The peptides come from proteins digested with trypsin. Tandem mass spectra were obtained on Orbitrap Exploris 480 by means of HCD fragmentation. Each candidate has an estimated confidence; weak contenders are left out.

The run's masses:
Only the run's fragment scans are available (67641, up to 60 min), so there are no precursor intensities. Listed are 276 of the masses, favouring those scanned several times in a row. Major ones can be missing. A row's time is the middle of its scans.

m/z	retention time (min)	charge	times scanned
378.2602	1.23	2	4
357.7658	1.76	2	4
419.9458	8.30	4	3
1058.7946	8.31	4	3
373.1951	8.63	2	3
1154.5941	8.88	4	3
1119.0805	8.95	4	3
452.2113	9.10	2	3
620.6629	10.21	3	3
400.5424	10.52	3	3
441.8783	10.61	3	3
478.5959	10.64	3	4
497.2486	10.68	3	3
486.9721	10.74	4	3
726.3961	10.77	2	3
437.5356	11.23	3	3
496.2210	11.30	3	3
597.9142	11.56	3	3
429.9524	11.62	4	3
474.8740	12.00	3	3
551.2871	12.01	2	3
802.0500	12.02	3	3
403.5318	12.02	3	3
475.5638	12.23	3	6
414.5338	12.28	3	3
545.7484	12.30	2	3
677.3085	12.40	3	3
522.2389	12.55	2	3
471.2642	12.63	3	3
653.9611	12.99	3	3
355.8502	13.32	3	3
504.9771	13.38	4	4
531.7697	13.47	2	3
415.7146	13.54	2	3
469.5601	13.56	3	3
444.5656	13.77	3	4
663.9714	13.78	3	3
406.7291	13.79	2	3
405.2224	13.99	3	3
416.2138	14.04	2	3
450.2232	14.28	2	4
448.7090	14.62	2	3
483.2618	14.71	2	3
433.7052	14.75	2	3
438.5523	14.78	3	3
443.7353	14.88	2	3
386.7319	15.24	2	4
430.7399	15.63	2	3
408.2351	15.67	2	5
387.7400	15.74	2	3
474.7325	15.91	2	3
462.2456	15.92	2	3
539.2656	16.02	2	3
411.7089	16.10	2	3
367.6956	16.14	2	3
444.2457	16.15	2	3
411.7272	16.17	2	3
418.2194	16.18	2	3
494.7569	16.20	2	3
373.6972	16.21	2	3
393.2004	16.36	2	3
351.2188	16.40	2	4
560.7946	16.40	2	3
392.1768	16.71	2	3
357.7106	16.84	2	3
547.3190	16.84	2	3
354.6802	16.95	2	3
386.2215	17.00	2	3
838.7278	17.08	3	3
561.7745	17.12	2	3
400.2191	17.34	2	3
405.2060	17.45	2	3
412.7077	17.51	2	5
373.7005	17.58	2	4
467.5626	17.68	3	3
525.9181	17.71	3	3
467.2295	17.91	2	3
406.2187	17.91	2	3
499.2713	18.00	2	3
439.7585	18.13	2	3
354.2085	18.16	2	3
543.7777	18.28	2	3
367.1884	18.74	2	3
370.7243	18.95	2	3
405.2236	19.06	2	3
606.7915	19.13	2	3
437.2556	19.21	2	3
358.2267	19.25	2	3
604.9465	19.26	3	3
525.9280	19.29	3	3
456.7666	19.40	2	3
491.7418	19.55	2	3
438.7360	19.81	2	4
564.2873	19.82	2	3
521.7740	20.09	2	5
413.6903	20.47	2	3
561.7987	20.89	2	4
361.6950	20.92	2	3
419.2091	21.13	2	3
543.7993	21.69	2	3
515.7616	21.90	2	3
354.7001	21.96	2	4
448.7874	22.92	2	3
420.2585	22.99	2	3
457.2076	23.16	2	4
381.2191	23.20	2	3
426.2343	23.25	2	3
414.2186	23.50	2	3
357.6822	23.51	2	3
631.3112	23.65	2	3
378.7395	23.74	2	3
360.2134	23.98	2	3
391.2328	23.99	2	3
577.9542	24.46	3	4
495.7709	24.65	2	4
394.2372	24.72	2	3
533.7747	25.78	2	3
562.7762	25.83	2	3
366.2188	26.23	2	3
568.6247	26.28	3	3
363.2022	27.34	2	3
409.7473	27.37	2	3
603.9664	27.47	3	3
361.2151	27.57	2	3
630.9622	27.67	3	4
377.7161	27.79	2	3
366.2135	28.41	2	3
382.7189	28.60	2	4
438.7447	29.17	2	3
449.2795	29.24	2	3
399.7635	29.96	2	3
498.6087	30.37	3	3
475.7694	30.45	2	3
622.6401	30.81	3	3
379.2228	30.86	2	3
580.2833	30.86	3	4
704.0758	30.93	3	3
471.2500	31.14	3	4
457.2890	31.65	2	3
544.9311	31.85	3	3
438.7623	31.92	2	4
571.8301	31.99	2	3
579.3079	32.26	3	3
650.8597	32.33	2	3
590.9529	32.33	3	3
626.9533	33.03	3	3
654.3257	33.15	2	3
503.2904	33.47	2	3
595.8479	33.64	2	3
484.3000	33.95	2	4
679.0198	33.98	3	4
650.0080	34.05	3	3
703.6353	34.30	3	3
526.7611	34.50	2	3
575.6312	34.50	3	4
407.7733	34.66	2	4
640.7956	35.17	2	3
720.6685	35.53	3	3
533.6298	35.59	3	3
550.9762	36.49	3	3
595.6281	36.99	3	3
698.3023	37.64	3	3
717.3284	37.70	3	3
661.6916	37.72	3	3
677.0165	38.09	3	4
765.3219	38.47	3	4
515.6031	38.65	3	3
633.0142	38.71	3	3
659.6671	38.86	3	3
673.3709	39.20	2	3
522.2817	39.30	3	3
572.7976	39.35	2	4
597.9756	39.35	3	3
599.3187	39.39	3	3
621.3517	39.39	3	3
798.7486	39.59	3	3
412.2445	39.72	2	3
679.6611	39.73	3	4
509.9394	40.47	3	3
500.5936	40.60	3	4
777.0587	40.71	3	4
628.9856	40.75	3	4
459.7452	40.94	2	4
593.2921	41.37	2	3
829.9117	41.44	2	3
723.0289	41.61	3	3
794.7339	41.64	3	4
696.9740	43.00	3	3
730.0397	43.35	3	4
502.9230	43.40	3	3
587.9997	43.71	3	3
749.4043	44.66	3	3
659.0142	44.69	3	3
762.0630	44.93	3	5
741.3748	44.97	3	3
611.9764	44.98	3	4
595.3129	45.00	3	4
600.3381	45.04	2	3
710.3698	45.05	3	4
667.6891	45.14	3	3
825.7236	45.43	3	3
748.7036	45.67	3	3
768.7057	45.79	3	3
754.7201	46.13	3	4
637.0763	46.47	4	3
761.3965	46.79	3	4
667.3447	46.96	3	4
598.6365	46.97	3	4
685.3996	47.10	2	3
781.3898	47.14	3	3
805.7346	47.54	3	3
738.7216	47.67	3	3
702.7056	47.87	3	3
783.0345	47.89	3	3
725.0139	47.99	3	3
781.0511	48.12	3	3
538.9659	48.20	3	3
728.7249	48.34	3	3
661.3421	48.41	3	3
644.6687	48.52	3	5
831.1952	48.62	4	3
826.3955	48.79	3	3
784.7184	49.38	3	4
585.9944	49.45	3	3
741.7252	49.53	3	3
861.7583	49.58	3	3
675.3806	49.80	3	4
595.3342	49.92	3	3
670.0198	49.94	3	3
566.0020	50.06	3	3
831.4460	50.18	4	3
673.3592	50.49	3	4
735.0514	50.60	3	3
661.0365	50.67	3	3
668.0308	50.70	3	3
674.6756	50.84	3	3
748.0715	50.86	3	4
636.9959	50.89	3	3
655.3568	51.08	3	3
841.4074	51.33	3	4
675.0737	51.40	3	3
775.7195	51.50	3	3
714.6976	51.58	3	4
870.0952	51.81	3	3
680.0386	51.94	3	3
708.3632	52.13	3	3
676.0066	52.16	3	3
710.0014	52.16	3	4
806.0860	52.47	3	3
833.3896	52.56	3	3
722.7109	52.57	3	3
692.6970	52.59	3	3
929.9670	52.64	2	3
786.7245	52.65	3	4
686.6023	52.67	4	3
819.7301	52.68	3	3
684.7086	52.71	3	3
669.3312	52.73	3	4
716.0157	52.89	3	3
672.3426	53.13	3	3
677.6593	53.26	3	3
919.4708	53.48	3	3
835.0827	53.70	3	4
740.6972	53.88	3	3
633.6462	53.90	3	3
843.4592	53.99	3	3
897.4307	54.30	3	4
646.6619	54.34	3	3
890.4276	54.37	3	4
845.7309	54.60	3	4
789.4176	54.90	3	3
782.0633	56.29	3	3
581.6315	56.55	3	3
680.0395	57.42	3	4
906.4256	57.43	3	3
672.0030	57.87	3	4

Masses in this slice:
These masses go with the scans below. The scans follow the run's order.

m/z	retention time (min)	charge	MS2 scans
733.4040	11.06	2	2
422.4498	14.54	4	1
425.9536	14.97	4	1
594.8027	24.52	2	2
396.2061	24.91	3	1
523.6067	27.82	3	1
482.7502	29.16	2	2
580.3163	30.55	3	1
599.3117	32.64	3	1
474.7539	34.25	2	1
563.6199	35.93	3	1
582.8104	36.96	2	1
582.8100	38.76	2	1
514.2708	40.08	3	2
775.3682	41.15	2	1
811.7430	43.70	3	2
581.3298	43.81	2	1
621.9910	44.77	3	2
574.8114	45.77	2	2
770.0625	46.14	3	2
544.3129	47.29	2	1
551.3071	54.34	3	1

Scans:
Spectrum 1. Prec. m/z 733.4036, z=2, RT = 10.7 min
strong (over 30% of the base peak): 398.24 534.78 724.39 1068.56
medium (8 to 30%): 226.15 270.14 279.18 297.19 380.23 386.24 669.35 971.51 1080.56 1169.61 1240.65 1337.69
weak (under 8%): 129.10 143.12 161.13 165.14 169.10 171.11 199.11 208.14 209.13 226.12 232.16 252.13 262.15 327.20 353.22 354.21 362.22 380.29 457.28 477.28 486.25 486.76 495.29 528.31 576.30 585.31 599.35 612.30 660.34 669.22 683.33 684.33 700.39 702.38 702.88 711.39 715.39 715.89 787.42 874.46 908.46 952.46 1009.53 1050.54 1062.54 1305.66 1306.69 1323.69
Peaks accounted for: 787.42 is y9 | 874.46 is y10 | 971.51 is y11 | 486.25 is y11 2+ | 1068.56 is y12 | 534.78 is y12 2+ | 1169.61 is y13 | 585.31 is y13 2+ | 1240.65 is y14 | 1337.69 is y15 | 669.35 is y15 2+ | 226.15 is b2 | 297.19 is b3 | 398.24 is b4 | 495.29 is b5 | 1050.54 is y12-H2O | 576.30 is y13-H2O 2+ | 660.34 is y15-H2O 2+ | 208.14 is b2-H2O | 209.13 is b2-NH3 | 279.18 is b3-H2O | 380.23 is b4-H2O | 477.28 is b5-H2O | 724.39 is p-H2O 2+ | 169.10 is int PA | 171.11 is int TP-CO | 199.11 is int TP | 226.12 is int APG | 252.13 is int PAT-H2O | 270.14 is int PAT | 354.21 is int PGAK
Top candidate: KPATPPSTAAAPGAKT (90%)

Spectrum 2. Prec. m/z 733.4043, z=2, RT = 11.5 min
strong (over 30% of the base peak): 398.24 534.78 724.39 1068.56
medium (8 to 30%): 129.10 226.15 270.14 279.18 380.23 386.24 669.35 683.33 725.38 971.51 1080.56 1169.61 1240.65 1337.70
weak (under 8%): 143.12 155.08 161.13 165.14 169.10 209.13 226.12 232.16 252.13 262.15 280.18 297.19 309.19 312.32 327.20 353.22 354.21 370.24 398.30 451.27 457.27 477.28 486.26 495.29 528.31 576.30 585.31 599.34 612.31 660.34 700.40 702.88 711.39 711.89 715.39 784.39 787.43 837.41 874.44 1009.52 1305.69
The same precursor as scan 1. The peaks in common include that scan's y11 2+, y12, y12 2+, y13, y13 2+, y14, y15 and y15 2+.
Peaks accounted for: 787.43 is y9 | 971.51 is y11 | 486.26 is y11 2+ | 1068.56 is y12 | 534.78 is y12 2+ | 1169.61 is y13 | 585.31 is y13 2+ | 1240.65 is y14 | 1337.70 is y15 | 669.35 is y15 2+ | 226.15 is b2 | 297.19 is b3 | 398.24 is b4 | 495.29 is b5 | 576.30 is y13-H2O 2+ | 612.31 is y14-NH3 2+ | 660.34 is y15-H2O 2+ | 209.13 is b2-NH3 | 279.18 is b3-H2O | 380.23 is b4-H2O | 477.28 is b5-H2O | 370.24 is a4 | 724.39 is p-H2O 2+ | 155.08 is int PG | 169.10 is int PA | 226.12 is int APG | 252.13 is int PAT-H2O | 270.14 is int PAT | 354.21 is int PGAK
Top candidate: KPATPPSTAAAPGAKT (90%)

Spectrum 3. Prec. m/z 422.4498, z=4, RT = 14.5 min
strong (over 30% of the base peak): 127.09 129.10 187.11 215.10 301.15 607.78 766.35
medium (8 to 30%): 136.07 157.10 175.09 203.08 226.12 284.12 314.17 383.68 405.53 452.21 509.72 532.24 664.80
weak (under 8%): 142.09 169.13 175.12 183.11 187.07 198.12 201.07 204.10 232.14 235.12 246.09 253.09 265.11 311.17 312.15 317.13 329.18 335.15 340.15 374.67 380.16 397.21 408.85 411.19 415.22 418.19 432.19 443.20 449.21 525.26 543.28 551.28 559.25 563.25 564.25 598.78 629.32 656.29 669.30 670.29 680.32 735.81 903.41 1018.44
Peaks accounted for: 175.12 is y1 | 232.14 is y2 | 532.24 is y6 | 669.30 is y7 | 335.15 is y7 2+ | 766.35 is y8 | 383.68 is y8 2+ | 903.41 is y9 | 452.21 is y9 2+ | 1018.44 is y10 | 509.72 is y10 2+ | 340.15 is y10 3+ | 559.25 is y11 2+ | 607.78 is y12 2+ | 405.53 is y12 3+ | 664.80 is y13 2+ | 157.10 is b2 | 374.67 is y8-H2O 2+ | 443.20 is y9-H2O 2+ | 598.78 is y12-H2O 2+ | 656.29 is y13-NH3 2+ | 129.10 is a2 | 418.19 is p-NH3 4+ | 175.09 is int AM-CO | 187.11 is int VD-CO | 203.08 is int AM | 215.10 is int VD | 235.12 is int HP | 246.09 is int MN | 253.09 is int DH | 311.17 is int NPV | 449.21 is int PVDH
Top candidate: GVAMNPVDHPHGGGEGR (99%)

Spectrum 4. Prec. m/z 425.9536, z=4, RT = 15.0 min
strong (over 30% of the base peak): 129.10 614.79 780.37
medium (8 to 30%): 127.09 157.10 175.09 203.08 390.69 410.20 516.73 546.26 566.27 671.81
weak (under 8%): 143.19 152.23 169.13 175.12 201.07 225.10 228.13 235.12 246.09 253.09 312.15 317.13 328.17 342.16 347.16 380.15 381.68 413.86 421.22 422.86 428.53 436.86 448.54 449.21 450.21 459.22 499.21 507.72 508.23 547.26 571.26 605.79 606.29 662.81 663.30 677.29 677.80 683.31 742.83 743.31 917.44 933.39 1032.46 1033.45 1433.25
Compared with scan 3, the neutral mass is about 14.02 Da heavier. The peaks in common include that scan's b2 and y1. Shifted by that mass, divided by the ion's charge: scan 3's y6 to 546.26, y7 to 683.31, y7 2+ to 342.16, y8 to 780.37, y8 2+ to 390.69.
Peaks accounted for: 175.12 is y1 | 546.26 is y6 | 683.31 is y7 | 342.16 is y7 2+ | 780.37 is y8 | 390.69 is y8 2+ | 917.44 is y9 | 459.22 is y9 2+ | 1032.46 is y10 | 516.73 is y10 2+ | 566.27 is y11 2+ | 614.79 is y12 2+ | 410.20 is y12 3+ | 671.81 is y13 2+ | 157.10 is b2 | 228.13 is b3 | 381.68 is y8-H2O 2+ | 450.21 is y9-H2O 2+ | 507.72 is y10-H2O 2+ | 605.79 is y12-H2O 2+ | 662.81 is y13-H2O 2+ | 663.30 is y13-NH3 2+ | 129.10 is a2 | 175.09 is int AM-CO | 203.08 is int AM | 225.10 is int DH-CO | 235.12 is int HP | 246.09 is int MN | 253.09 is int DH | 312.15 is int PVD | 317.13 is int AMN | 449.21 is int PVDH
Top candidate: GVAMNPVDHPHGGGE[Methyl]GR (80%)

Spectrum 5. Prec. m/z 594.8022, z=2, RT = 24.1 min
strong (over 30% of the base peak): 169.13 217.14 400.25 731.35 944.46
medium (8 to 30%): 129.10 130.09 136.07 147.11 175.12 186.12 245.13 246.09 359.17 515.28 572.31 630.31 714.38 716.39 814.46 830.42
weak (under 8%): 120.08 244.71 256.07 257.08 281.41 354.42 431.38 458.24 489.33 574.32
Peaks accounted for: 147.11 is y1 | 400.25 is y4 | 515.28 is y5 | 731.35 is y7 | 830.42 is y8 | 944.46 is y9 | 245.13 is b2 | 359.17 is b3 | 458.24 is b4 | 129.10 is y1-H2O | 130.09 is y1-NH3 | 217.14 is a2 | 246.09 is int MN
Top candidate: LMNVTDDPGVK (99%)

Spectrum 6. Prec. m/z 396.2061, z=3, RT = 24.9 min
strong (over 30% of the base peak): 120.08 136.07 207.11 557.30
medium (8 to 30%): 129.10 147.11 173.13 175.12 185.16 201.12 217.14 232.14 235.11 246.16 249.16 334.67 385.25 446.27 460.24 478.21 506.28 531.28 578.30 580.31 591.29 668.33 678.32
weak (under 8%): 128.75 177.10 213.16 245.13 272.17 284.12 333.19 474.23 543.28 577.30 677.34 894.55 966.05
Peaks accounted for: none
Top candidate: no reliable match

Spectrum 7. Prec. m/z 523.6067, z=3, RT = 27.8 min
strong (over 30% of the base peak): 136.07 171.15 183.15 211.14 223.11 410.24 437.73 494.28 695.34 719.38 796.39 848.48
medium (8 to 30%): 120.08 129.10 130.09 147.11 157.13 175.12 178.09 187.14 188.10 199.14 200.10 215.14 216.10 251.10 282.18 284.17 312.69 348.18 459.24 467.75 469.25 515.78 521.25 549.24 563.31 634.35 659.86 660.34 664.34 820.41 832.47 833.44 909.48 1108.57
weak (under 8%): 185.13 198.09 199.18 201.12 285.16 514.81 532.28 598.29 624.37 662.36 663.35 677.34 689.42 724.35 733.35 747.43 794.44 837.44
Peaks accounted for: 147.11 is y1 | 284.17 is y2 | 469.25 is y4 | 598.29 is y5 | 695.34 is y6 | 348.18 is y6 2+ | 796.39 is y7 | 909.48 is y8 | 1108.57 is y10 | 659.86 is y12 2+ | 251.10 is b2 | 532.28 is b5 | 660.34 is b6 | 129.10 is y1-H2O | 130.09 is y1-NH3 | 677.34 is y6-H2O | 223.11 is a2 | 282.18 is int PLA | 410.24 is int PLAQ | 549.24 is int PENAH | 624.37 is int PLAQIT | 136.07 is imm Y
Top candidate: YSPLAQITPENAHK (99%)

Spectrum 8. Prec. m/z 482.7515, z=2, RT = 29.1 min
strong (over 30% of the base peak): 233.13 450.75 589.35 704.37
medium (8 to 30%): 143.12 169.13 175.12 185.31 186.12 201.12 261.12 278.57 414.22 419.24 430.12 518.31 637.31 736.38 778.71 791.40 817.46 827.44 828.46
Peaks accounted for: 175.12 is y1 | 419.24 is y3 | 518.31 is y4 | 589.35 is y5 | 704.37 is y6 | 817.46 is y7 | 261.12 is b2 | 233.13 is a2 | 450.75 is p-CH4SO 2+
Top candidate: M[Oxidation]LDAVMIR (99%)

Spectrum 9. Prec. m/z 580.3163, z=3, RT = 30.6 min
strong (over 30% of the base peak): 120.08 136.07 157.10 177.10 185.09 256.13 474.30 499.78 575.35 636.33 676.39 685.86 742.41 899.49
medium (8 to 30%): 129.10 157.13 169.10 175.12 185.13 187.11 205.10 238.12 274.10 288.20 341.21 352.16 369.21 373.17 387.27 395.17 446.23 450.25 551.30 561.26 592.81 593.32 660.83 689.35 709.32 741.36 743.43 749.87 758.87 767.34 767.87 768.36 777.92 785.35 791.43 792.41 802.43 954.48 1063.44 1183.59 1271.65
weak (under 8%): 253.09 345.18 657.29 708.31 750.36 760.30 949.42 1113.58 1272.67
Peaks accounted for: 175.12 is y1 | 446.23 is y4 | 561.26 is y5 | 689.35 is y6 | 345.18 is y6 2+ | 802.43 is y7 | 899.49 is y8 | 450.25 is y8 2+ | 499.78 is y9 2+ | 1113.58 is y10 | 592.81 is y11 2+ | 1271.65 is y12 | 636.33 is y12 2+ | 685.86 is y13 2+ | 742.41 is y14 2+ | 777.92 is y15 2+ | 551.30 is y16 3+ | 185.09 is b2 | 256.13 is b3 | 369.21 is b4 | 741.36 is b8 | 238.12 is b3-H2O | 157.10 is a2 | 341.21 is a4 | 157.13 is int AI-CO | 169.10 is int PA | 185.13 is int AI | 187.11 is int VS | 274.10 is int SAD | 373.17 is int VSAD | 593.32 is y11 2+ M+1
Top candidate: SPAIVSADVPLKDAAER (99%)

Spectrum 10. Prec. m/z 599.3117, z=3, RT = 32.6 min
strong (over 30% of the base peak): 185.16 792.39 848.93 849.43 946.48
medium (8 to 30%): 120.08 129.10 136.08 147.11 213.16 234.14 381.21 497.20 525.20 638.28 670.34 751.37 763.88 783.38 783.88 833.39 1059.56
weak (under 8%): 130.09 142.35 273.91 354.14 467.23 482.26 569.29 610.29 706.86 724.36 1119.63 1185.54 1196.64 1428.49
Peaks accounted for: 147.11 is y1 | 234.14 is y2 | 381.21 is y3 | 482.26 is y4 | 569.29 is y5 | 670.34 is y6 | 833.39 is y7 | 946.48 is y8 | 1059.56 is y9 | 763.88 is y13 2+ | 792.39 is y14 2+ | 848.93 is y15 2+ | 213.16 is b2 | 129.10 is y1-H2O | 130.09 is y1-NH3 | 783.38 is y14-H2O 2+ | 783.88 is y14-NH3 2+ | 185.16 is a2 | 354.14 is int HTD | 120.08 is imm F | 136.08 is imm Y | 849.43 is y15 2+ M+1
Top candidate: VLGHTDNIIYTSTFSK (99%)

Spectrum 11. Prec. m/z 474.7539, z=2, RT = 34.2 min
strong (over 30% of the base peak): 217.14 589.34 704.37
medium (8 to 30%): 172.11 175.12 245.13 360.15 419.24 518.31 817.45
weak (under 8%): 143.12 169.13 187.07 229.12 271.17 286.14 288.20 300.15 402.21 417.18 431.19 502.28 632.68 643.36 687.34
Against scan 8, this peptide measures about 16.00 Da lighter. Shared peaks include scan 8's y1, y3, y4, y5, y6 and y7. Moved by the same mass: that scan's b2 to 245.13.
Peaks accounted for: 175.12 is y1 | 288.20 is y2 | 419.24 is y3 | 518.31 is y4 | 589.34 is y5 | 704.37 is y6 | 817.45 is y7 | 245.13 is b2 | 360.15 is b3 | 431.19 is b4 | 271.17 is y2-NH3 | 402.21 is y3-NH3 | 687.34 is y6-NH3 | 217.14 is a2 | 187.07 is int DA | 229.12 is int LD | 286.14 is int DAV | 300.15 is int LDA | 417.18 is int DAVM
Top candidate: MLDAVMIR (99%)

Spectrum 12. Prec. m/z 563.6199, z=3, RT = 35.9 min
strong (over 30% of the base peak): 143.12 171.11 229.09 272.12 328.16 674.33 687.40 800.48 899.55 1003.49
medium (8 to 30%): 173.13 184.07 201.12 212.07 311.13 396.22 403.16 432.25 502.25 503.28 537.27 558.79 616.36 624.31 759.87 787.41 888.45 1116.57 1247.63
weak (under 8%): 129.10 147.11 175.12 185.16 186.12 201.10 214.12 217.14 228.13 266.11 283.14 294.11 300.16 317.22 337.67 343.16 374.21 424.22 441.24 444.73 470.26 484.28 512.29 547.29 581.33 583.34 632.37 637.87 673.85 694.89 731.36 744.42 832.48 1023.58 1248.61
Peaks accounted for: 175.12 is y1 | 374.21 is y3 | 537.27 is y4 | 674.33 is y5 | 337.67 is y5 2+ | 787.41 is y6 | 888.45 is y7 | 444.73 is y7 2+ | 1003.49 is y8 | 502.25 is y8 2+ | 1116.57 is y9 | 558.79 is y9 2+ | 1247.63 is y10 | 624.31 is y10 2+ | 673.85 is y11 2+ | 731.36 is y12 2+ | 759.87 is y13 2+ | 171.11 is b2 | 228.13 is b3 | 343.16 is b4 | 424.22 is b5-H2O | 143.12 is a2 | 272.12 is int VGD | 403.16 is int GDVM
Top candidate: AVGDVMIDTIHYQAR (99%)

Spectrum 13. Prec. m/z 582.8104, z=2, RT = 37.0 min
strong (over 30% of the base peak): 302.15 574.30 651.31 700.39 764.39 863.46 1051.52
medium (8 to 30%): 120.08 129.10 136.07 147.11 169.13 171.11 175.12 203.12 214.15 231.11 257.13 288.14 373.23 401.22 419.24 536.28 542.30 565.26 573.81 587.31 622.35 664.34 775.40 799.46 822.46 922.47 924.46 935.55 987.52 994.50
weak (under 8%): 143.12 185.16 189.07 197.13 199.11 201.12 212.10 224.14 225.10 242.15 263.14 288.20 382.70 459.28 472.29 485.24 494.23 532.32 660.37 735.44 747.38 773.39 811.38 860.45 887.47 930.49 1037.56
Peaks accounted for: 175.12 is y1 | 288.20 is y2 | 536.28 is y4 | 651.31 is y5 | 764.39 is y6 | 382.70 is y6 2+ | 863.46 is y7 | 994.50 is y8 | 1051.52 is y9 | 171.11 is b2 | 302.15 is b3 | 401.22 is b4 | 472.29 is y4-CH4SO | 587.31 is y5-CH4SO | 700.39 is y6-CH4SO | 747.38 is y6-NH3 | 799.46 is y7-CH4SO | 930.49 is y8-CH4SO | 987.52 is y9-CH4SO | 143.12 is a2 | 574.30 is p-NH3 2+ | 189.07 is int GM | 203.12 is int MV-CO | 231.11 is int MV | 288.14 is int GMV
Top candidate: LGMVLDM[Oxidation]TLR (99%)

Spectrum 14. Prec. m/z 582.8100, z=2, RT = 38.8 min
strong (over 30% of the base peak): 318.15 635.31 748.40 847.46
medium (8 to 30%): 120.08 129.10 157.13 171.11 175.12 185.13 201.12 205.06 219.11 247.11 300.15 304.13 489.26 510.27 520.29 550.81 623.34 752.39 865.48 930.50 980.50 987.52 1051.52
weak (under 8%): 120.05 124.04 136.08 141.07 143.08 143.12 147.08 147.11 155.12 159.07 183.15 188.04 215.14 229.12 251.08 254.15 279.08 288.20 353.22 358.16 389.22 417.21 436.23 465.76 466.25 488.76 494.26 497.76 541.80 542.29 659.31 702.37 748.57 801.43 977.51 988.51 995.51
The same precursor as scan 13, but 2 min later. A modification may sit on another residue here, which would move the fragments between the two sites. The peaks in common include that scan's b2, y1, y2 and y9.
Peaks accounted for: 175.12 is y1 | 288.20 is y2 | 520.29 is y4 | 635.31 is y5 | 748.40 is y6 | 847.46 is y7 | 497.76 is y8 2+ | 1051.52 is y9 | 171.11 is b2 | 318.15 is b3 | 417.21 is b4 | 930.50 is y8-CH4SO | 465.76 is y8-CH4SO 2+ | 987.52 is y9-CH4SO | 254.15 is b3-CH4SO | 353.22 is b4-CH4SO | 143.12 is a2 | 550.81 is p-CH4SO 2+ | 201.12 is int LD-CO | 205.06 is int GM[Oxidation] | 215.14 is int TL | 219.11 is int M[Oxidation]V-CO | 229.12 is int LD | 247.11 is int M[Oxidation]V | 304.13 is int GM[Oxidation]V | 466.25 is y8-CH4SO 2+ M+1
Top candidate: LGM[Oxidation]VLDMTLR (99%)

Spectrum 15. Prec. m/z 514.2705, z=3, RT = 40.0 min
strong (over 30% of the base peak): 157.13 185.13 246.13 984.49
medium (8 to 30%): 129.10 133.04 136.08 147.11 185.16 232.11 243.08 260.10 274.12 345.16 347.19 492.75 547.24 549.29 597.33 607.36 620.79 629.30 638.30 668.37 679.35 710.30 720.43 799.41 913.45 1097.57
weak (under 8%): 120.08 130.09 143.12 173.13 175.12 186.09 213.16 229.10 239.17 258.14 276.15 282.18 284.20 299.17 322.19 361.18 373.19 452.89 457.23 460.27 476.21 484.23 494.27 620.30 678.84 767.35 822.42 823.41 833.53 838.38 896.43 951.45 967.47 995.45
Peaks accounted for: 147.11 is y1 | 276.15 is y2 | 347.19 is y3 | 460.27 is y4 | 597.33 is y5 | 299.17 is y5 2+ | 668.37 is y6 | 799.41 is y7 | 913.45 is y8 | 457.23 is y8 2+ | 984.49 is y9 | 492.75 is y9 2+ | 1097.57 is y10 | 549.29 is y10 2+ | 629.30 is y11 2+ | 678.84 is y12 2+ | 452.89 is y12 3+ | 185.13 is b2 | 284.20 is b3 | 129.10 is y1-H2O | 130.09 is y1-NH3 | 258.14 is y2-H2O | 896.43 is y8-NH3 | 484.23 is y9-NH3 2+ | 620.30 is y11-H2O 2+ | 620.79 is y11-NH3 2+ | 157.13 is a2 | 186.09 is int AN | 213.16 is int LV | 232.11 is int VC[Carbamidomethyl]-CO | 246.13 is int C[Carbamidomethyl]L-CO | 260.10 is int VC[Carbamidomethyl] | 274.12 is int C[Carbamidomethyl]L | 322.19 is int AHL | 345.16 is int C[Carbamidomethyl]LA | 373.19 is int LVC[Carbamidomethyl] | 133.04 is imm C(cam)
Top candidate: ALVC[Carbamidomethyl]LANMAHLAEK (99%)

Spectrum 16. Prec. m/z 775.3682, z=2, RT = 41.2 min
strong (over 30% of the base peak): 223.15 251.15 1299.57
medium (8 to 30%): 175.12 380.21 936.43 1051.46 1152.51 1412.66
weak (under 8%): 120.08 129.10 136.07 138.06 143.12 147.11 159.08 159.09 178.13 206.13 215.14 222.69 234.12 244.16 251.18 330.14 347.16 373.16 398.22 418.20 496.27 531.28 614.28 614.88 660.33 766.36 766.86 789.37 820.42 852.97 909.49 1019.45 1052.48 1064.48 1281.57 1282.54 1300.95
Peaks accounted for: 175.12 is y1 | 347.16 is y3 | 418.20 is y4 | 531.28 is y5 | 660.33 is y6 | 789.37 is y7 | 936.43 is y8 | 1051.46 is y9 | 1152.51 is y10 | 1299.57 is y11 | 1412.66 is y12 | 251.15 is b2 | 398.22 is b3 | 614.28 is b5 | 1019.45 is b8 | 330.14 is y3-NH3 | 1281.57 is y11-H2O | 1282.54 is y11-NH3 | 380.21 is b3-H2O | 223.15 is a2 | 766.36 is p-H2O 2+ | 766.86 is p-NH3 2+ | 120.08 is imm F
Top candidate: HIFTDFEELAGDR (99%)

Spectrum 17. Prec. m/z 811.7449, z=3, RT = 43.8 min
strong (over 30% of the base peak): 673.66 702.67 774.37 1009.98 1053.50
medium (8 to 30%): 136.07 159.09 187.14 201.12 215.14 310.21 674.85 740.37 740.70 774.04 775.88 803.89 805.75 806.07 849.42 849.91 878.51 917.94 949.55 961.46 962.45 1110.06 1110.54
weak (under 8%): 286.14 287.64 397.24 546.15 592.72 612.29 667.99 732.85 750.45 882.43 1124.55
Peaks accounted for: none
Top candidate: none found

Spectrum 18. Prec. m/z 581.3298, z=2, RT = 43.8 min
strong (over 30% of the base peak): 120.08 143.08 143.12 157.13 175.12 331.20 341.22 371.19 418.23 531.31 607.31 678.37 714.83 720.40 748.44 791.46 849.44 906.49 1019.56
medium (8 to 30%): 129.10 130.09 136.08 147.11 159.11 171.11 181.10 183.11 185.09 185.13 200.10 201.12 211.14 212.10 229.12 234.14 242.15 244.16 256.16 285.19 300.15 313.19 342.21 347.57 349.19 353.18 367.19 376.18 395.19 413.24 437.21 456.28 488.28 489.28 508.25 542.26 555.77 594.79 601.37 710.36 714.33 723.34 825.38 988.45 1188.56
Peaks accounted for: 147.11 is y1 | 234.14 is y2 | 331.20 is y3 | 418.23 is y4 | 531.31 is y5 | 678.37 is y6 | 791.46 is y7 | 906.49 is y8 | 1019.56 is y9 | 143.08 is b2 | 256.16 is b3 | 371.19 is b4 | 129.10 is y1-H2O | 130.09 is y1-NH3 | 313.19 is y3-H2O | 353.18 is b4-H2O | 157.13 is int AL-CO | 183.11 is int LS-H2O | 185.13 is int AL | 201.12 is int LS | 229.12 is int LD | 300.15 is int ALD | 376.18 is int DLF | 120.08 is imm F
Top candidate: AALDLFLSPSK (99%)

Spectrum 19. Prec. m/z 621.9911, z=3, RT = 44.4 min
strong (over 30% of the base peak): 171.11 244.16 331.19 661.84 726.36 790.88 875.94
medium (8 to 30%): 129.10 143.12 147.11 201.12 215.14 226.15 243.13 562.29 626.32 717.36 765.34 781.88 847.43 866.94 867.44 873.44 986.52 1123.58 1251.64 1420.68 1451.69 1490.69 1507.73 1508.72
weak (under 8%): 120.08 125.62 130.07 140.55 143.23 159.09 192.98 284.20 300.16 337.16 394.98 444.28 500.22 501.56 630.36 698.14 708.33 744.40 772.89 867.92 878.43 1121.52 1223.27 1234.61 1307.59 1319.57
Peaks accounted for: 147.11 is y1 | 244.16 is y2 | 331.19 is y3 | 444.28 is y4 | 630.36 is y5 | 744.40 is y6 | 873.44 is y7 | 986.52 is y8 | 1123.58 is y9 | 562.29 is y9 2+ | 1251.64 is y11 | 626.32 is y11 2+ | 661.84 is y12 2+ | 726.36 is y13 2+ | 790.88 is y14 2+ | 847.43 is y15 2+ | 875.94 is y16 2+ | 171.11 is b2 | 284.20 is b3 | 878.43 is b9 | 1234.61 is b12 | 1420.68 is b13 | 129.10 is y1-H2O | 226.15 is y2-H2O | 717.36 is y13-H2O 2+ | 781.88 is y14-H2O 2+ | 866.94 is y16-H2O 2+ | 867.44 is y16-NH3 2+ | 143.12 is a2 | 201.12 is int IS | 215.14 is int LE-CO | 243.13 is int LE | 300.16 is int GLE | 337.16 is int AGAH | 159.09 is imm W
Top candidate: IGLEEAGAHIENWISPK (99%)

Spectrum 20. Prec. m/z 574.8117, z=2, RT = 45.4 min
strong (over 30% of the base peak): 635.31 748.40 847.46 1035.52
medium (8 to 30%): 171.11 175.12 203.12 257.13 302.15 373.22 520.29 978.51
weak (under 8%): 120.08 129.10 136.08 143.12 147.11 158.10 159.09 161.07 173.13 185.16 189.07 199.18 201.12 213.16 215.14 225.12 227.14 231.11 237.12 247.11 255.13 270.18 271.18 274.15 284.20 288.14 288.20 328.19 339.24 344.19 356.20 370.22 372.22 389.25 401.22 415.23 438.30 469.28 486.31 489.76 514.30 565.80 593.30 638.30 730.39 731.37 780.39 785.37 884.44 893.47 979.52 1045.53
Relative to scan 14, this peptide measures about 16.00 Da lighter. Shared peaks include that scan's b2, y1, y2, y4, y5, y6 and y7. Shifted by that mass, divided by the ion's charge: that scan's b3 to 302.15, b4 to 401.22, y8 2+ to 489.76, y9 to 1035.52.
Peaks accounted for: 175.12 is y1 | 288.20 is y2 | 389.25 is y3 | 520.29 is y4 | 635.31 is y5 | 748.40 is y6 | 847.46 is y7 | 978.51 is y8 | 489.76 is y8 2+ | 1035.52 is y9 | 171.11 is b2 | 302.15 is b3 | 401.22 is b4 | 514.30 is b5 | 271.18 is y2-NH3 | 372.22 is y3-NH3 | 730.39 is y6-H2O | 731.37 is y6-NH3 | 415.23 is y7-H2O 2+ | 143.12 is a2 | 274.15 is a3 | 373.22 is a4 | 486.31 is a5 | 565.80 is p-H2O 2+ | 161.07 is int GM-CO | 185.16 is int VL-CO | 189.07 is int GM | 203.12 is int MV-CO | 213.16 is int VL | 215.14 is int TL | 231.11 is int MV | 288.14 is int GMV
Top candidate: LGMVLDMTLR (99%)

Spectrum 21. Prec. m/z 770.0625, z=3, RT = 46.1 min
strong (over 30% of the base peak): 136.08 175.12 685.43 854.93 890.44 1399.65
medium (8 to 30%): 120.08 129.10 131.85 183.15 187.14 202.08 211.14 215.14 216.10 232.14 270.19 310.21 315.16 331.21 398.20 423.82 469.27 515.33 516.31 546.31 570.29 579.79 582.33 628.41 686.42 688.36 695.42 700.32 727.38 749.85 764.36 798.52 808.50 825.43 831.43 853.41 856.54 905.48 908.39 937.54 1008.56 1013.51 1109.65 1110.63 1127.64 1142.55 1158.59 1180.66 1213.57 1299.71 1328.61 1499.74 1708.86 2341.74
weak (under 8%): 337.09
Peaks accounted for: 175.12 is y1 | 516.31 is y4 | 688.36 is y6 | 825.43 is y7 | 1013.51 is y9 | 1142.55 is y10 | 1213.57 is y11 | 1328.61 is y12 | 1399.65 is y13 | 700.32 is y13 2+ | 749.85 is y14 2+ | 1708.86 is y16 | 854.93 is y16 2+ | 890.44 is y17 2+ | 215.14 is b2 | 398.20 is b4-H2O | 582.33 is b6-H2O | 187.14 is a2 | 183.15 is int PL-CO | 202.08 is int NS | 211.14 is int PL | 216.10 is int TN | 310.21 is int PLV
Top candidate: LTNSLAPLVADAESTHGDLLDR (99%)

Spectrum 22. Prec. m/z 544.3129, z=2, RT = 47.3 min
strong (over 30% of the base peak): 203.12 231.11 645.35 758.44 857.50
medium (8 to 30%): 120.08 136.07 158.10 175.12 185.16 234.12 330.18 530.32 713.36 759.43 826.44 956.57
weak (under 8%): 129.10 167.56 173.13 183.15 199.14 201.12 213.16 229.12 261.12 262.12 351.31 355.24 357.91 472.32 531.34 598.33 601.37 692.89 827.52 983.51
Peaks accounted for: 175.12 is y1 | 530.32 is y4 | 645.35 is y5 | 758.44 is y6 | 857.50 is y7 | 956.57 is y8 | 231.11 is b2 | 330.18 is b3 | 203.12 is a2 | 185.16 is int VL-CO | 199.14 is int VV | 201.12 is int LD-CO | 213.16 is int VL | 229.12 is int LD
Top candidate: MVVLDILER (99%)

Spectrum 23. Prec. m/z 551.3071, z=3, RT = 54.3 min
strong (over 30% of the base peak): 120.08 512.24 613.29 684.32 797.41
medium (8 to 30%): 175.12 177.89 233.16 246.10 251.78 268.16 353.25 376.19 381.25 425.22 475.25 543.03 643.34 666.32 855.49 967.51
Peaks accounted for: 175.12 is y1 | 425.22 is y3 | 512.24 is y4 | 613.29 is y5 | 684.32 is y6 | 797.41 is y7 | 967.51 is y9 | 376.19 is b3 | 475.25 is b4 | 855.49 is b8 | 666.32 is y6-H2O | 233.16 is a2 | 268.16 is int PLG | 381.25 is int PLGI | 120.08 is imm F
Top candidate: IFDVPLGILATSSYR (99%)

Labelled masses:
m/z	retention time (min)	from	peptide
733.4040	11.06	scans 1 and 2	KPATPPSTAAAPGAKT
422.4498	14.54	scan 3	GVAMNPVDHPHGGGEGR
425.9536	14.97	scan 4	GVAMNPVDHPHGGGE[Methyl]GR (uncertain)
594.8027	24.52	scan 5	LMNVTDDPGVK
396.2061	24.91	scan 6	unknown
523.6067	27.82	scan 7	YSPLAQITPENAHK
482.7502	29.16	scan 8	M[Oxidation]LDAVMIR
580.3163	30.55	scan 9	SPAIVSADVPLKDAAER
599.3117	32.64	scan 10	VLGHTDNIIYTSTFSK
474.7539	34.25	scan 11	MLDAVMIR
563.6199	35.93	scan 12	AVGDVMIDTIHYQAR
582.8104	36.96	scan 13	LGMVLDM[Oxidation]TLR
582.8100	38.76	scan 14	LGM[Oxidation]VLDMTLR
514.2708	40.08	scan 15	ALVC[Carbamidomethyl]LANMAHLAEK
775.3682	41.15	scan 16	HIFTDFEELAGDR
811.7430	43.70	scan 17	unknown
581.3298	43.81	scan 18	AALDLFLSPSK
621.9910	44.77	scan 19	IGLEEAGAHIENWISPK
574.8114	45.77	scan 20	LGMVLDMTLR
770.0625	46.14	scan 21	LTNSLAPLVADAESTHGDLLDR
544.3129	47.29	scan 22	MVVLDILER
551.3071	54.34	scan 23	IFDVPLGILATSSYR